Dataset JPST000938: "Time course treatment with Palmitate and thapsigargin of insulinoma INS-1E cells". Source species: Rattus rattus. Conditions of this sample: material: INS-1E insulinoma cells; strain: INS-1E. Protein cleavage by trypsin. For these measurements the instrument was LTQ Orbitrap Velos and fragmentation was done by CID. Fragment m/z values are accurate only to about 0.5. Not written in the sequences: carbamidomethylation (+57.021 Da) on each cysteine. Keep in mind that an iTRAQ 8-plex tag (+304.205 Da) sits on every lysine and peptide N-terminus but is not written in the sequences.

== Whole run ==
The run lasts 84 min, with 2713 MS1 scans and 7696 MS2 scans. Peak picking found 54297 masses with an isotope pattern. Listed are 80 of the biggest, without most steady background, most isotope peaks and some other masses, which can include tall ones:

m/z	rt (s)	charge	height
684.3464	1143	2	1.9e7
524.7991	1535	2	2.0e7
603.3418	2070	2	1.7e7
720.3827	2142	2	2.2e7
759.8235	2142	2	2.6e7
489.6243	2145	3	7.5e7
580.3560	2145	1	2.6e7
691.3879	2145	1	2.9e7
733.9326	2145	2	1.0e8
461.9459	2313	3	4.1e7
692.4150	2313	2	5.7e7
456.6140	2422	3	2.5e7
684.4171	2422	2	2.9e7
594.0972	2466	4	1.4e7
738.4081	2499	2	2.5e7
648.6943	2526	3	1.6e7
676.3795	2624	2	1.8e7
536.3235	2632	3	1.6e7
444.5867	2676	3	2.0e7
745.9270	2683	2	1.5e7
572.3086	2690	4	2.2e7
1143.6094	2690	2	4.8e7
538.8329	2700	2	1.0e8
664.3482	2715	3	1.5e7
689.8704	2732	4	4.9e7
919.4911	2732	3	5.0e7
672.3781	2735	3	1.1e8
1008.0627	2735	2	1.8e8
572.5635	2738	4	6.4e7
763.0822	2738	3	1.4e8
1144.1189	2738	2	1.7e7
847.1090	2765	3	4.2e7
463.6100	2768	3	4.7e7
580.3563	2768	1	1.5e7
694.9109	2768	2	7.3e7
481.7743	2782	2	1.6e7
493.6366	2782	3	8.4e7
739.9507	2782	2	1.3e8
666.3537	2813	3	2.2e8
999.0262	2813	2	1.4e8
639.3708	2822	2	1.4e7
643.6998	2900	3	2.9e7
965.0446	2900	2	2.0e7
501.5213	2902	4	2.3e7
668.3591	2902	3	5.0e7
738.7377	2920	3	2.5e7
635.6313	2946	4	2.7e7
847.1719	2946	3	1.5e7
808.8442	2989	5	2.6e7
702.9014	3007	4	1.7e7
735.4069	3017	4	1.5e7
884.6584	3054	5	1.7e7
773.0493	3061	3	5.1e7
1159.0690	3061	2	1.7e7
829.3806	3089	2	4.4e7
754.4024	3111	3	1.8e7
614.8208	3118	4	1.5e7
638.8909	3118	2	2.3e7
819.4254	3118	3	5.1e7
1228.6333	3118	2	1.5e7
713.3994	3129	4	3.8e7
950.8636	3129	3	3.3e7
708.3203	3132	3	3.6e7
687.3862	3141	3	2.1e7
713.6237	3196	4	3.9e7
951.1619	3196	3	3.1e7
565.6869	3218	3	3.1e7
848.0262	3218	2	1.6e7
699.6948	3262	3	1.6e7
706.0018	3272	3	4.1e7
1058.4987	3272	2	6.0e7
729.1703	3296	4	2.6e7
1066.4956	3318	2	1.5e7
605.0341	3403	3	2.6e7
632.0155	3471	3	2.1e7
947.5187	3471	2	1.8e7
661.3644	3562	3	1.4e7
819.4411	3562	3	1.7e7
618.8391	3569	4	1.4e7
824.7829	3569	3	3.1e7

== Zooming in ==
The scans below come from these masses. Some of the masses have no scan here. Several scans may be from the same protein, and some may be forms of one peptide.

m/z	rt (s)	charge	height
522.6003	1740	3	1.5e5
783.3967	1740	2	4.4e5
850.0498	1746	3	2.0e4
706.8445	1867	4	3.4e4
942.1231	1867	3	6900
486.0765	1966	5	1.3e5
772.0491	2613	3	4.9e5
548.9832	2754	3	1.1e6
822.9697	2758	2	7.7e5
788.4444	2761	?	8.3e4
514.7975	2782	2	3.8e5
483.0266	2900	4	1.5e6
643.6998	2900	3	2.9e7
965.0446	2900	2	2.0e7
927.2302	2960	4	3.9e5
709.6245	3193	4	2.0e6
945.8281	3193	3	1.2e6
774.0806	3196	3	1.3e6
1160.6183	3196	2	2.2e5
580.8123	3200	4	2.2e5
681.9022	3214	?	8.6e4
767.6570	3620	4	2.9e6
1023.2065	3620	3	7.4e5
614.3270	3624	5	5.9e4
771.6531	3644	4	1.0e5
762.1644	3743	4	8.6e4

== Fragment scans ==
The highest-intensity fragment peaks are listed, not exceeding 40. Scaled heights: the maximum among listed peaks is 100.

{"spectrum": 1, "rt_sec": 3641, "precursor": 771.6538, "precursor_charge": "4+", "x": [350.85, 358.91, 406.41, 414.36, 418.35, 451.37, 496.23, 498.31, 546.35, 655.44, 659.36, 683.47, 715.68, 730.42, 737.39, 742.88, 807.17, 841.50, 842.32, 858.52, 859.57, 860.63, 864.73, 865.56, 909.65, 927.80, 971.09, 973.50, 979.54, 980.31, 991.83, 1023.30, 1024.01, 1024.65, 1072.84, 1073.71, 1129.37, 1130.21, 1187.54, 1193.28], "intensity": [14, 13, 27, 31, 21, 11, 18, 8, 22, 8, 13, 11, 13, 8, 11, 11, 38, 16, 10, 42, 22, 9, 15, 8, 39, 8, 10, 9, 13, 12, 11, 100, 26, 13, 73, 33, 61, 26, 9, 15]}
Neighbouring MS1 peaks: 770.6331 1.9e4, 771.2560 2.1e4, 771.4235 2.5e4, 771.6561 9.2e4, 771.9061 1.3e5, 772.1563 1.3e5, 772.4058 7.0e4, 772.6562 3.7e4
Peak assignments: y5 659.36, y6 +A 730.42, y7 +Q 858.52, y8 +D 973.50, y14++ 807.17, y15++ +D 864.73, y17++ +TE 979.54, y18++ +S 1023.30, y19++ +V 1072.84, y20++ +L 1129.37, y21++ +Q 1193.28, b1 +L 418.35, b2 +Q 546.35, b4++ +H(+15.99)Q 414.36, b17+++ 742.88, b22+++ 927.80, y7 iso1 859.57
Hits: {"LQH(+15.99)QLVSTEDALRDALDQAQQVER": "65%"}
From: CAP-GLY domain containing linker protein 2 (Clip2, G3V949, Rattus norvegicus), if the peptide is right

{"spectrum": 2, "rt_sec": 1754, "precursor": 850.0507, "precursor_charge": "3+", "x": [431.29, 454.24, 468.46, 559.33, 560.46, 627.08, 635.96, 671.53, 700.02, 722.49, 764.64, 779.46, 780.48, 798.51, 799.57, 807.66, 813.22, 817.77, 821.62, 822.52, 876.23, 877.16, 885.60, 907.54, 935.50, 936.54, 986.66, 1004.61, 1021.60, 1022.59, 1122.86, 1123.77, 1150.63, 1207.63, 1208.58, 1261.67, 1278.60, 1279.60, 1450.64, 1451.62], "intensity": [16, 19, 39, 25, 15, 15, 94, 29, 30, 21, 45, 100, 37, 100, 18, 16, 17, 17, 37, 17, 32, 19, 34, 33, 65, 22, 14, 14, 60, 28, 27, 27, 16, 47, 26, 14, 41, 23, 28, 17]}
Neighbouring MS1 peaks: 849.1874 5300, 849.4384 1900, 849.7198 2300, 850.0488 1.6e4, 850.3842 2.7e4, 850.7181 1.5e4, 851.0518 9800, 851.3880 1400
Peak assignments: y3 +QQR 431.29, y4 +Q 559.33, y5 +Y 722.49, y6 +G 779.46, y7 +Q 907.54, y7++ 454.24, y8 +N 1021.60, y9 +E 1150.63, y10 +G 1207.63, y11 +A 1278.60, y13 +GD 1450.64, y14++ +Y 807.66, y15++ +H 876.23, b4 798.51, b5 +H 935.50, b5++ 468.46, b8++ +YGD 635.96, b9++ +A 671.53, b10++ +G 700.02, b11++ +E 764.64, b12++ +N 821.62, b13++ +Q 885.60, y8-NH3 1004.61, y11-NH3 1261.67, b15-H2O++ 986.66, y6 iso1 780.48, b4 iso1 799.57, b5 iso1 936.54, y8 iso1 1022.59, y10 iso1 1208.58, y11 iso1 1279.60, y13 iso1 1451.62
Hits: {"TNYDHYGDAGENQGYQQQR": "99%"}
From: DnaJ homolog subfamily C member 16 (Dnajc16, Q5FVM7, Rattus norvegicus)

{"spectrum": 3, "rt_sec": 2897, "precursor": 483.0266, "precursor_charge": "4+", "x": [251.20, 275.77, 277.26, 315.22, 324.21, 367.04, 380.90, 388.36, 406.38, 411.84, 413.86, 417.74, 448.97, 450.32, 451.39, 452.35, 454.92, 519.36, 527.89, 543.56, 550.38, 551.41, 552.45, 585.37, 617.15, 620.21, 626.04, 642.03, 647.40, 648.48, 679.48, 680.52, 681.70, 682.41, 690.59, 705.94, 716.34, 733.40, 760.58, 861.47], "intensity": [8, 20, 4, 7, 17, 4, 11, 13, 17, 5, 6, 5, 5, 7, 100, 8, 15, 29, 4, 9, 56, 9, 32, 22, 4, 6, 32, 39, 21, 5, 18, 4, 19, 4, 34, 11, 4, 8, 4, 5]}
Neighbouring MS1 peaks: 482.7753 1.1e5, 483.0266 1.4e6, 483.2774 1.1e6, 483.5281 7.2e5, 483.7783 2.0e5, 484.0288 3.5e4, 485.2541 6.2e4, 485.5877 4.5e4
Peak assignments: y1 +K 451.39, y2 +V 550.38, y2++ 275.77, y3 +E 679.48, y4++ +F 413.86, y6++ +NN 527.89, y7++ +D 585.37, y8++ +L 642.03, y9++ +Q 705.94, b1 +T 406.38, b2 +L 519.36, b3 +Q 647.40, b3++ 324.21, b4 +L 760.58, b4++ 380.90, b7++ +DNN 552.45, b8++ +F 626.04, b9++ +E 690.59, b7-H2O++ 543.56, y1 iso1 452.35, y2 iso1 551.41, b3 iso1 648.48, y3 iso1 680.52
Hits: {"TLQLDNNFEVK": "99%"}
From: Pre-mRNA-processing factor 19 (Prpf19, Q9JMJ4, Rattus norvegicus)

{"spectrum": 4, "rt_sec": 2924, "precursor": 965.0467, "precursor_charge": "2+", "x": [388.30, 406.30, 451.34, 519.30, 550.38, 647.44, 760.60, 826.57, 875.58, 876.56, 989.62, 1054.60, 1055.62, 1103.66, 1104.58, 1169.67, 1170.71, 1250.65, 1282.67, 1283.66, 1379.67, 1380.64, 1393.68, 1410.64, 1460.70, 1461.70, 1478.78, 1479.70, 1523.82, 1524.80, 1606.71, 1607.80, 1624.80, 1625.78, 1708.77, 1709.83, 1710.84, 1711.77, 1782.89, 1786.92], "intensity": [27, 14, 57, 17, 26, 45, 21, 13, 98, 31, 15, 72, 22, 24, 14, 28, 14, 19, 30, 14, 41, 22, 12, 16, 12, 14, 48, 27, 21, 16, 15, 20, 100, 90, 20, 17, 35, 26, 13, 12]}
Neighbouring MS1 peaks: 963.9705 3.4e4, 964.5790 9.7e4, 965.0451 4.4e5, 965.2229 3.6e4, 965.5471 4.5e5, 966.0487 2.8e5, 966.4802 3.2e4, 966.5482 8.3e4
Same neutral mass as scan 3, at another charge and at about the same time. Recurring here: that scan's b1, b2, b3, b4, y1 and y2.
Peak assignments: y1 +K 451.34, y2 +V 550.38, y4 +FE 826.57, y6 +NN 1054.60, y7 +D 1169.67, y8 +L 1282.67, y9 +Q 1410.64, y10 +L 1523.82, b1 +T 406.30, b2 +L 519.30, b3 +Q 647.44, b4 +L 760.60, b5 +D 875.58, b6 +N 989.62, b7 +N 1103.66, b8 +F 1250.65, b9 +E 1379.67, b10 +V 1478.78, y9-NH3 1393.68, b10-H2O 1460.70, b10-NH3 1461.70, b5 iso1 876.56, y6 iso1 1055.62, b7 iso1 1104.58, y7 iso1 1170.71, y8 iso1 1283.66, b9 iso1 1380.64, b10 iso1 1479.70, y10 iso1 1524.80
Hits: {"TLQLDNNFEVK": "99%"}
From: Pre-mRNA-processing factor 19 (Prpf19, Q9JMJ4, Rattus norvegicus)

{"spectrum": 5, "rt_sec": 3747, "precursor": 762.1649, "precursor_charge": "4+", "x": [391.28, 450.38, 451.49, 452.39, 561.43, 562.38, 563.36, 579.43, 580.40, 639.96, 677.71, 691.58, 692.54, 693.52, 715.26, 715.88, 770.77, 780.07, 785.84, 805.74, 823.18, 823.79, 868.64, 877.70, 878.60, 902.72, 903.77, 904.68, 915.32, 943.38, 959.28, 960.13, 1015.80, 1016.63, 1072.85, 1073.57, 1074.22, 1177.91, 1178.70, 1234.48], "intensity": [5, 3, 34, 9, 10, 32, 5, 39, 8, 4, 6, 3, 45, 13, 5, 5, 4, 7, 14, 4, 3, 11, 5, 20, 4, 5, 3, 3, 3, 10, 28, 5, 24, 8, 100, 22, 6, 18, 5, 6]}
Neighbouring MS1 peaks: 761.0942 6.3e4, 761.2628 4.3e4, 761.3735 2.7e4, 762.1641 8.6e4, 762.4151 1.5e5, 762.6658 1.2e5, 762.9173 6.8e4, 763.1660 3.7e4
Peak assignments: y1 +K 451.49, y2 +Q 579.43, y3 +L 692.54, y4 +L 805.74, y5 +P 902.72, b12++ 877.70, b13++ +Y 959.28, b14++ +L 1015.80, b15++ +N 1072.85, b17++ +PL 1177.91, b18++ +L 1234.48, y2-H2O 561.43, y2-NH3 562.38, y2-NH3 iso1 563.36, y2 iso1 580.40, y3 iso1 693.52, y5 iso1 903.77
Hits: {"FSDLTEEEFHTIYLNPLLQK": "99%"}
From: Cathepsin F (Ctsf, Q499S6, Rattus norvegicus)

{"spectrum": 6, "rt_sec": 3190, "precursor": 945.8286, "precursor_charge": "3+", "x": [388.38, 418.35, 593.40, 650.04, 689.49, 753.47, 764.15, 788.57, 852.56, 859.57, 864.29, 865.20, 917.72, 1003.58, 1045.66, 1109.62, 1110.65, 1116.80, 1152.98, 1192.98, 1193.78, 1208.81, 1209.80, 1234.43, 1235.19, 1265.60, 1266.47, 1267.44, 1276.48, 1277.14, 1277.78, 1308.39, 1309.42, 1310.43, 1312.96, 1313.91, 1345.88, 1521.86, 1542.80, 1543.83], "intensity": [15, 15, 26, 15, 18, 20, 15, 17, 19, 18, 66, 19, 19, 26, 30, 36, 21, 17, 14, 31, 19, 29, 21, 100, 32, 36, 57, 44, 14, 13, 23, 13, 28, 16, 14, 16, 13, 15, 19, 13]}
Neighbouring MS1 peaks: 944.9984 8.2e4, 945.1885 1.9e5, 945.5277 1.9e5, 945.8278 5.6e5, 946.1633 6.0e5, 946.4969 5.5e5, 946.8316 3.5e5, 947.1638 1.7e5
Peak assignments: y5 593.40, y10 1542.80, y12++ +AL 864.29, y19++ 1192.98, b4 753.47, b5 +V 852.56, b8 +AAD 1109.62, b8 iso1 1110.65, y10 iso1 1543.83
Hits: {"M(+15.99)ATEVAADALGEEW(+15.99)KGYVVR": "35%"}
From: Small ribosomal subunit protein eS6 (Rps6, P62755, Rattus norvegicus), if the peptide is right

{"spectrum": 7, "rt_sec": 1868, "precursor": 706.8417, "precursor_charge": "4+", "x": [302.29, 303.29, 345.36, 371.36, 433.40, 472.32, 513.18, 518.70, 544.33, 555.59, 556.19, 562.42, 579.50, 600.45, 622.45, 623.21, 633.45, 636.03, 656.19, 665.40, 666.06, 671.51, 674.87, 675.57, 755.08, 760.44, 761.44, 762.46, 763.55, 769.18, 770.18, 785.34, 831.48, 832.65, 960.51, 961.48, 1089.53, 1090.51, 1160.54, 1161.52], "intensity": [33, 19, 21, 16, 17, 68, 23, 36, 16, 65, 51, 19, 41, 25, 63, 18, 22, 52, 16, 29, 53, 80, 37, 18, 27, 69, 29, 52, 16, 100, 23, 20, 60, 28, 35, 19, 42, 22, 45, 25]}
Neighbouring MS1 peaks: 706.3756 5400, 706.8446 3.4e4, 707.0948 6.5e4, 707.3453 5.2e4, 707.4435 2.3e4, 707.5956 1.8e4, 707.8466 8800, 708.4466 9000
Peak assignments: y4 472.32, y6 +CQ 760.44, y7 +A 831.48, y8 +E 960.51, y9 +E 1089.53, y10 +A 1160.54, b1 +Q 433.40, b3 +AE 633.45, b4 +E 762.46, b11++ 769.18, b13+++ +QA 579.50, b14+++ +E 622.45, b18+++ 785.34, b11+++ or y13-H2O+++ 513.18, y5 or b8++ 600.45, b9++ or y11-H2O++ 636.03, y6 iso1 761.44, b4 iso1 763.55, y7 iso1 832.65, y8 iso1 961.48, y9 iso1 1090.51, y10 iso1 1161.52
Hits: {"QAEEARLPAEHQAEEACQPAER": "99%"}
From: Lipopolysaccharide-responsive and beige-like anchor protein (Lrba, A0A0G2JYR4, Rattus norvegicus)

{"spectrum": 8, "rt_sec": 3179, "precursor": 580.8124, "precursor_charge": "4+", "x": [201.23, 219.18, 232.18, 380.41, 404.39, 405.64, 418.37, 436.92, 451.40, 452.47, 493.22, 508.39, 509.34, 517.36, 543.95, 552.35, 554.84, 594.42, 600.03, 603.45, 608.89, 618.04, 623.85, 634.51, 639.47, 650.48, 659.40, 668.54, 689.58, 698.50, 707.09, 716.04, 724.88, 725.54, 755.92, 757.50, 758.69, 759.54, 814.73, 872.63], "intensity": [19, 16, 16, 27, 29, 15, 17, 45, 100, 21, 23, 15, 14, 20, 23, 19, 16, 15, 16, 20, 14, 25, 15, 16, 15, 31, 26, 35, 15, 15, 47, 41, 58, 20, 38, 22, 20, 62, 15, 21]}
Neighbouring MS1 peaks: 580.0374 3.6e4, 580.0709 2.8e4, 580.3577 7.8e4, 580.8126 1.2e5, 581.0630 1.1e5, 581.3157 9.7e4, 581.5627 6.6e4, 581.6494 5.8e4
Peak assignments: y1 +K 451.40, y2 +T 552.35, y3 +S 639.47, y8++ 618.04, y9++ +T 668.54, y10++ +L 724.88, b1 +V 404.39, b2 +I 517.36, b4 +NQ 759.54, b5 +I 872.63, b5++ 436.92, b7++ +LT 543.95, y9-H2O++ 659.40, y10-H2O++ 716.04, a3 603.45, y1 iso1 452.47
Hits: {"VINQILTEM(+15.99)DGM(+15.99)STK": "99%"}
From: Transitional endoplasmic reticulum ATPase (Vcp, P46462, Rattus norvegicus)

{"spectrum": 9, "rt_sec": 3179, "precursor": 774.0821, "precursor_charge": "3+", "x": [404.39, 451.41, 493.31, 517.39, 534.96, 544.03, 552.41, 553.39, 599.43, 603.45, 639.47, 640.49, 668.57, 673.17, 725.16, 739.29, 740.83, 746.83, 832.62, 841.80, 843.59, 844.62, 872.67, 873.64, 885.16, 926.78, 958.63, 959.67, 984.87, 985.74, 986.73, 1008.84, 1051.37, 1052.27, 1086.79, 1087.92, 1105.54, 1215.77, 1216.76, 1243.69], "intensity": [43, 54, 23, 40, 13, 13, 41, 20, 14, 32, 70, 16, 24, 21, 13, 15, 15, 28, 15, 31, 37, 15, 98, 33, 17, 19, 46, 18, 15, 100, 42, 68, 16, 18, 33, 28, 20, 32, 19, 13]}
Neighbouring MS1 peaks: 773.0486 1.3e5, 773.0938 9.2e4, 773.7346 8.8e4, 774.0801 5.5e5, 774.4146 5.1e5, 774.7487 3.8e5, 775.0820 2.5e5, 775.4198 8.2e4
Same neutral mass as scan 8, at another charge and at about the same time. Recurring here: that scan's b2, b5, b7++, y1, y2, y3, y9++ and y10++.
Peak assignments: y1 +K 451.41, y2 +T 552.41, y3 +S 639.47, y5 +GM(+15.99) 843.59, y6 +D 958.63, y7 +M(+15.99) 1105.54, y9++ +TE 668.57, y10++ +L 725.16, b1 +V 404.39, b2 +I 517.39, b5 +NQI 872.67, b6 +L 985.74, b7 +T 1086.79, b7++ 544.03, b8 +E 1215.77, b10++ +M(+15.99)D 739.29, b12++ +GM(+15.99) 841.80, b13++ +S 885.16, b7-H2O++ 534.96, b8-H2O++ 599.43, b9-H2O++ 673.17, b12-H2O++ 832.62, b14-H2O++ 926.78, a3 603.45, y3 iso1 640.49, y5 iso1 844.62, b5 iso1 873.64, y6 iso1 959.67, b6 iso1 986.73, b7 iso1 1087.92, b8 iso1 1216.76
Hits: {"VINQILTEM(+15.99)DGM(+15.99)STK": "99%"}
From: Transitional endoplasmic reticulum ATPase (Vcp, P46462, Rattus norvegicus)

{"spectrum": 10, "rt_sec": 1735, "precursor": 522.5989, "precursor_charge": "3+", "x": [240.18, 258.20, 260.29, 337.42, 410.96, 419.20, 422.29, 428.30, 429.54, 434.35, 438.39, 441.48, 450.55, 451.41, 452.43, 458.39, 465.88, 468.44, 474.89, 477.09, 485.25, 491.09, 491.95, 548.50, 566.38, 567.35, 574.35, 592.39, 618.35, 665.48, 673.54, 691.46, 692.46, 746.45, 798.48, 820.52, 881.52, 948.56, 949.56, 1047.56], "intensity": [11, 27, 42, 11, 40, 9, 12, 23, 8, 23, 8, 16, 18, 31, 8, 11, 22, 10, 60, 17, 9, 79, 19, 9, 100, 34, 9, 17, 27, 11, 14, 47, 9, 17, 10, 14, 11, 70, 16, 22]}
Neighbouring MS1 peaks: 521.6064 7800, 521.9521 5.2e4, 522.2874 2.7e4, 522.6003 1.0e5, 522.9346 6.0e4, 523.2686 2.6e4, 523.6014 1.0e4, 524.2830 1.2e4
Peak assignments: y3 +CSR 422.29, y4++ +P 260.29, y5 +V 618.35, y6 +Q 746.45, y7++ +E 438.39, b1 +E 434.35, b3 +GT 592.39, b4 +V 691.46, b5 +E 820.52, b5++ 410.96, b6 +Q 948.56, b6++ 474.89, b7 +V 1047.56, b3-H2O 574.35, b6-H2O++ 465.88, b4 iso1 692.46, b6 iso1 949.56
Hits: {"EGTVEQVPCSR": "99%"}
From: Rab proteins geranylgeranyltransferase component A 1 (Chm, P37727, Rattus norvegicus)

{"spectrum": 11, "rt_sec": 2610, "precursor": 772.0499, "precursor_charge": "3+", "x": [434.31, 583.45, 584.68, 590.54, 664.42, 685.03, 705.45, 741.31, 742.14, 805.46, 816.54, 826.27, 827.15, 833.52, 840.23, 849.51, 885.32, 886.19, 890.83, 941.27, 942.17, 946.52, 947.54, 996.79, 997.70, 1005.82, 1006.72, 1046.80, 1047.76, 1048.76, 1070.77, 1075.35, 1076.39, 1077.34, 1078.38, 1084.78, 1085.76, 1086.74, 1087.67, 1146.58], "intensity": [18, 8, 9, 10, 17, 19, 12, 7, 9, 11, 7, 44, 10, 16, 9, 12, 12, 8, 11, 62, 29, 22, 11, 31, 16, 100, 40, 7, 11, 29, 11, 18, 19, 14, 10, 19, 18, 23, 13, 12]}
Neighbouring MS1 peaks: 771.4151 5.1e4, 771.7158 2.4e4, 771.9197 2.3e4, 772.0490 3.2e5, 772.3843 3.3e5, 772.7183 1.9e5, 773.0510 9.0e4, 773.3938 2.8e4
Peak assignments: y5 705.45, y6 +Q 833.52, y7 +I 946.52, y9 +AE 1146.58, y13++ 826.27, y14++ +E 890.83, y15++ +T 941.27, b1 +E 434.31, b3 +TE 664.42, b5 +AN 849.51, b9++ 685.03, b10++ +I 741.31, b11++ +Q 805.46, b14++ +CLQ 1005.82, b15++ +E 1070.77, y6-NH3 816.54, y7 iso1 947.54
Hits: {"ETEANYRAEIQCLQER": "99%"}
From: A-kinase anchoring protein 9 (Akap9, A0A0G2K548, Rattus norvegicus)

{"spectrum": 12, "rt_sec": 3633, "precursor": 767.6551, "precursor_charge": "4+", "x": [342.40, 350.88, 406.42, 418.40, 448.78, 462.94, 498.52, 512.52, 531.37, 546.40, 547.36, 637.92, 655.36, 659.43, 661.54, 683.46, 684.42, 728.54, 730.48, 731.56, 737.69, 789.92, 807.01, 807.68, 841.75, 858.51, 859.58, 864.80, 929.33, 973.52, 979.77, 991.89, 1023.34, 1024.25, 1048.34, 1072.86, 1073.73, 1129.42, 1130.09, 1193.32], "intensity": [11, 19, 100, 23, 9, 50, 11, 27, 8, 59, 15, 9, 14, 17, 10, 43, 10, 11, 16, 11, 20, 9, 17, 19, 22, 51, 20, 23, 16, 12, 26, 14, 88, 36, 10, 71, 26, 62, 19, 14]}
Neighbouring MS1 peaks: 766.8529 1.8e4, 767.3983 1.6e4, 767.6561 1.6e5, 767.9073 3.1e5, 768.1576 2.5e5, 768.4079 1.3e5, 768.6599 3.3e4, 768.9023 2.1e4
Peak assignments: y4 531.37, y5 +Q 659.43, y6 +A 730.48, y7 +Q 858.51, y8 +D 973.52, y14++ 807.01, y15++ +D 864.80, y16++ +E 929.33, y17++ +T 979.77, y18++ +S 1023.34, y19++ +V 1072.86, y20++ +L 1129.42, y21++ +Q 1193.32, y22+++ +H 841.75, b1 +L 418.40, b2 +Q 546.40, b3 +H 683.46, b3++ 342.40, b4++ +Q 406.42, b5++ +L 462.94, b6++ +V 512.52, b10++ 728.54, b14+++ 637.92, b15++ +A 991.89, b15+++ 661.54, b16++ +L 1048.34, b17+++ +D 737.69, b2 iso1 547.36, b3 iso1 684.42, y7 iso1 859.58
Hits: {"LQHQLVSTEDALRDALDQAQQVER": "99%"}
From: CAP-GLY domain containing linker protein 2 (Clip2, G3V949, Rattus norvegicus)

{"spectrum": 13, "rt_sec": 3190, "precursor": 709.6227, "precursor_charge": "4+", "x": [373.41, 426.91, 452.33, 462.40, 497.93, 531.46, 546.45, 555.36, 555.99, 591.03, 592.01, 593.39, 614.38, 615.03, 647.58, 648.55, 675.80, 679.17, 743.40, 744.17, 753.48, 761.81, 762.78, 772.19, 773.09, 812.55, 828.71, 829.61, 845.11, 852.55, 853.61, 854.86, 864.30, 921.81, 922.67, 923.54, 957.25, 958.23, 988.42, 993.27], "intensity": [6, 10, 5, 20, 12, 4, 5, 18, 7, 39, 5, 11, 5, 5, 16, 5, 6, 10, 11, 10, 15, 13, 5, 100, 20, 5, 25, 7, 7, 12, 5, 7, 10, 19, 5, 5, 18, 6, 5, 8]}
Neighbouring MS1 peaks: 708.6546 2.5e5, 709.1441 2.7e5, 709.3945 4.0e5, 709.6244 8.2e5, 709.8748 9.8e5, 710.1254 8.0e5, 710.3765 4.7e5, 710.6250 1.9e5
Peak assignments: y3 +VVR 373.41, y5 +GY 593.39, y8++ +EW(+15.99)K 679.17, y9++ +E 743.40, y10++ +G 772.19, y11++ +L 828.71, y12++ +A 864.30, y13++ +D 921.81, y14++ +A 957.25, b1 +M(+15.99) 452.33, b4 +ATE 753.48, b5 +V 852.55, b5++ 426.91, b6++ +A 462.40, b7++ +A 497.93, b8++ +D 555.36, b9++ +A 591.03, b10++ +L 647.58, b5 iso1 853.61
Hits: {"M(+15.99)ATEVAADALGEEW(+15.99)KGYVVR": "75%"}
From: Small ribosomal subunit protein eS6 (Rps6, P62755, Rattus norvegicus), if the peptide is right

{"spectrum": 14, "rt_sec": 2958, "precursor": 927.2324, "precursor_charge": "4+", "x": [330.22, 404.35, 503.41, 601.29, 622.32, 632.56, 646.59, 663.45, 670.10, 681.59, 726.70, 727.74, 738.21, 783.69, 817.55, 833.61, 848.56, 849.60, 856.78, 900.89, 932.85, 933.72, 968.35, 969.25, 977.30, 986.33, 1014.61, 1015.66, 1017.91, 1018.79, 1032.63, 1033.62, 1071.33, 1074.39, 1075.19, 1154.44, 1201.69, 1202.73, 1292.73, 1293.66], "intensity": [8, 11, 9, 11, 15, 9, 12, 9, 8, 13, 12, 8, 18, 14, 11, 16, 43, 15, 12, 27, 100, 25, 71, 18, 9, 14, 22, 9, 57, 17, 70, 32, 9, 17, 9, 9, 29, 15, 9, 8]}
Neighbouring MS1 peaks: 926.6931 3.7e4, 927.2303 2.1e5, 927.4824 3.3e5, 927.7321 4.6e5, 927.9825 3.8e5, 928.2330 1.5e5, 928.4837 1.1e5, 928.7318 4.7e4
Peak assignments: y4 833.61, y14++ 986.33, y15+++ +A 681.59, y16++ +V 1071.33, b1 +V 404.35, b2 +V 503.41, b3 +E 632.56, b5 +TD 848.56, b7 +PS 1032.63, b9 +PY 1292.73, b11++ +CI 783.69, y14-H2O++ 977.30, b7-H2O 1014.61, b5 iso1 849.60, b7-H2O iso1 1015.66, b7 iso1 1033.62, b9 iso1 1293.66
Hits: {"VVETDPSPYCIVAPDTVIHCEGEP(+15.99)IKR": "20%", "VVETDPSPYCIVAPDTVIH(+15.99)CEGEPIKR": "10%", "VVETDPSPYCIVAP(+15.99)DTVIHCEGEPIKR": "5%"}
These differ only in where the modification sits.
From: Transitional endoplasmic reticulum ATPase (Vcp, P46462, Rattus norvegicus), if the peptide is right

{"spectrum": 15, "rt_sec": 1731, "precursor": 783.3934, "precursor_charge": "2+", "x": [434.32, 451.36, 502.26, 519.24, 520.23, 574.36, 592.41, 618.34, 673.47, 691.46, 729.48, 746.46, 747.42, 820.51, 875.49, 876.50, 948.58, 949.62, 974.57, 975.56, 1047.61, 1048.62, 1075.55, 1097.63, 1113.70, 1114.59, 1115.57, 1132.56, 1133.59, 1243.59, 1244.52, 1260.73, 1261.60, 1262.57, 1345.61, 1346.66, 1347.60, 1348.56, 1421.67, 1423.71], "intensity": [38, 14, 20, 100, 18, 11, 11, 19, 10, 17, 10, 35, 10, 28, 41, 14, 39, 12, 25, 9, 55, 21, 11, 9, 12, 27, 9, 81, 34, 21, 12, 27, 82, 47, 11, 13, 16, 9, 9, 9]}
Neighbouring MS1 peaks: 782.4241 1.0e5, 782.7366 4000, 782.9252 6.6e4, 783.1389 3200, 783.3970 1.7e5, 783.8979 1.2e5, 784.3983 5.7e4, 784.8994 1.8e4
The same neutral mass as scan 10, at another charge and at about the same time. Recurring here: scan 10's b1, b3, b4, b5, b6, b7, y5 and y6.
Peak assignments: y4 519.24, y5 +V 618.34, y6 +Q 746.46, y7 +E 875.49, y8 +V 974.57, y9 +T 1075.55, y10 +G 1132.56, b1 +E 434.32, b3 +GT 592.41, b4 +V 691.46, b5 +E 820.51, b6 +Q 948.58, b7 +V 1047.61, y4-NH3 502.26, y6-NH3 729.48, y10-H2O 1114.59, b3-H2O 574.36, b4-H2O 673.47, y4 iso1 520.23, y6 iso1 747.42, y7 iso1 876.50, b6 iso1 949.62, y8 iso1 975.56, b7 iso1 1048.62, y10 iso1 1133.59
Hits: {"EGTVEQVPCSR": "99%"}
From: Rab proteins geranylgeranyltransferase component A 1 (Chm, P37727, Rattus norvegicus)

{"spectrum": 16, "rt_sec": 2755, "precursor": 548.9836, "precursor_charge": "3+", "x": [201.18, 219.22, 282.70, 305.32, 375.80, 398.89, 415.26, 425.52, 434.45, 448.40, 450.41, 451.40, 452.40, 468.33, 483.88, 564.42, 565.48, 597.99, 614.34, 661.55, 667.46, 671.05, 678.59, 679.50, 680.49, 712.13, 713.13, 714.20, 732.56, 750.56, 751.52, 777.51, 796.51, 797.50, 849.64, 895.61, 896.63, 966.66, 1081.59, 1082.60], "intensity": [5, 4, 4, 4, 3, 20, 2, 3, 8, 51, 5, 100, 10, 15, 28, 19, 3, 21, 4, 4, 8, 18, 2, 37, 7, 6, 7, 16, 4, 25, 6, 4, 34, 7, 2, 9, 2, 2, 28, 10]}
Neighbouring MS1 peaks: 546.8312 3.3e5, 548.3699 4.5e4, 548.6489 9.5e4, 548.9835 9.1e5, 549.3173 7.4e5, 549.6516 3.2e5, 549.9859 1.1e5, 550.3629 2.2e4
Peak assignments: y1 +K 451.40, y2 +L 564.42, y2++ 282.70, y3 +D 679.50, y4 +A 750.56, y4++ 375.80, y5 +V 849.64, y5++ 425.52, b1 +Y 468.33, b3 +AQ 667.46, b4 +E 796.51, b4++ 398.89, b5 +V 895.61, b5++ 448.40, b6 +A 966.66, b6++ 483.88, b7 +D 1081.59, b8++ +L 597.99, y1-NH3 434.45, y3-H2O 661.55, y4-H2O 732.56, y1 iso1 452.40, y2 iso1 565.48, y3 iso1 680.49, y4 iso1 751.52, b4 iso1 797.50, b5 iso1 896.63, b7 iso1 1082.60
Hits: {"YAQEVADLK": "99%"}
From: CAP-GLY domain containing linker protein 2 (Clip2, G3V949, Rattus norvegicus)

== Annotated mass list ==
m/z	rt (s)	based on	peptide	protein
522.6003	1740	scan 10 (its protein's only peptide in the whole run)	EGTVEQVPCSR	Chm (rests on one peptide)
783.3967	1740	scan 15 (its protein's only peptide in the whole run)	EGTVEQVPCSR	Chm (rests on one peptide)
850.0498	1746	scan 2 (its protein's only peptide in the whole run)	TNYDHYGDAGENQGYQQQR	Dnajc16 (rests on one peptide)
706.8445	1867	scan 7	QAEEARLPAEHQAEEACQPAER	Lrba
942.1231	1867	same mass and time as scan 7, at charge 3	QAEEARLPAEHQAEEACQPAER	Lrba
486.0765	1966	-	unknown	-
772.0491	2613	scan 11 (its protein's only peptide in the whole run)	ETEANYRAEIQCLQER	Akap9 (rests on one peptide)
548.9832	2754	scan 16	YAQEVADLK	Clip2
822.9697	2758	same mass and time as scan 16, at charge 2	YAQEVADLK	Clip2
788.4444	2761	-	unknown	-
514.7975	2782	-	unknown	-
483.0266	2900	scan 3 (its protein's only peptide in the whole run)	TLQLDNNFEVK	Prpf19 (rests on one peptide)
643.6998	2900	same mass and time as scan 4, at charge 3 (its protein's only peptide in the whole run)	TLQLDNNFEVK	Prpf19 (rests on one peptide)
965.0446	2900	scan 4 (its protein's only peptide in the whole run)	TLQLDNNFEVK	Prpf19 (rests on one peptide)
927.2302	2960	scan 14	VVETDPSPYCIVAPDTVIHCEGEP(+15.99)IKR (only a guess)	Vcp, if the peptide is right
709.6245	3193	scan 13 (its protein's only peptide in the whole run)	M(+15.99)ATEVAADALGEEW(+15.99)KGYVVR (uncertain)	Rps6, if the peptide is right (rests on one peptide)
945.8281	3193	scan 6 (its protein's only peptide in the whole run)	M(+15.99)ATEVAADALGEEW(+15.99)KGYVVR (only a guess)	Rps6, if the peptide is right (rests on one peptide)
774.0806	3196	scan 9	VINQILTEM(+15.99)DGM(+15.99)STK	Vcp
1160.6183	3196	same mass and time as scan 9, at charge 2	VINQILTEM(+15.99)DGM(+15.99)STK	Vcp
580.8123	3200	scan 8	VINQILTEM(+15.99)DGM(+15.99)STK	Vcp
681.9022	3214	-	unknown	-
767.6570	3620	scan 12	LQHQLVSTEDALRDALDQAQQVER	Clip2
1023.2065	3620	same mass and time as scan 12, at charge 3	LQHQLVSTEDALRDALDQAQQVER	Clip2
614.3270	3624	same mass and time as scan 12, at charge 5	LQHQLVSTEDALRDALDQAQQVER	Clip2
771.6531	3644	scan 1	LQH(+15.99)QLVSTEDALRDALDQAQQVER (uncertain)	Clip2, if the peptide is right
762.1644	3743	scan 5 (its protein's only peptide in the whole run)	FSDLTEEEFHTIYLNPLLQK	Ctsf (rests on one peptide)

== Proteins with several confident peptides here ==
- Scans 12 and 16: 2 peptides of CAP-GLY domain containing linker protein 2 (Clip2, G3V949, Rattus norvegicus). These scans cover residues 589-597 and 987-1010 of its 1047 residues. Scan 1 may belong here too.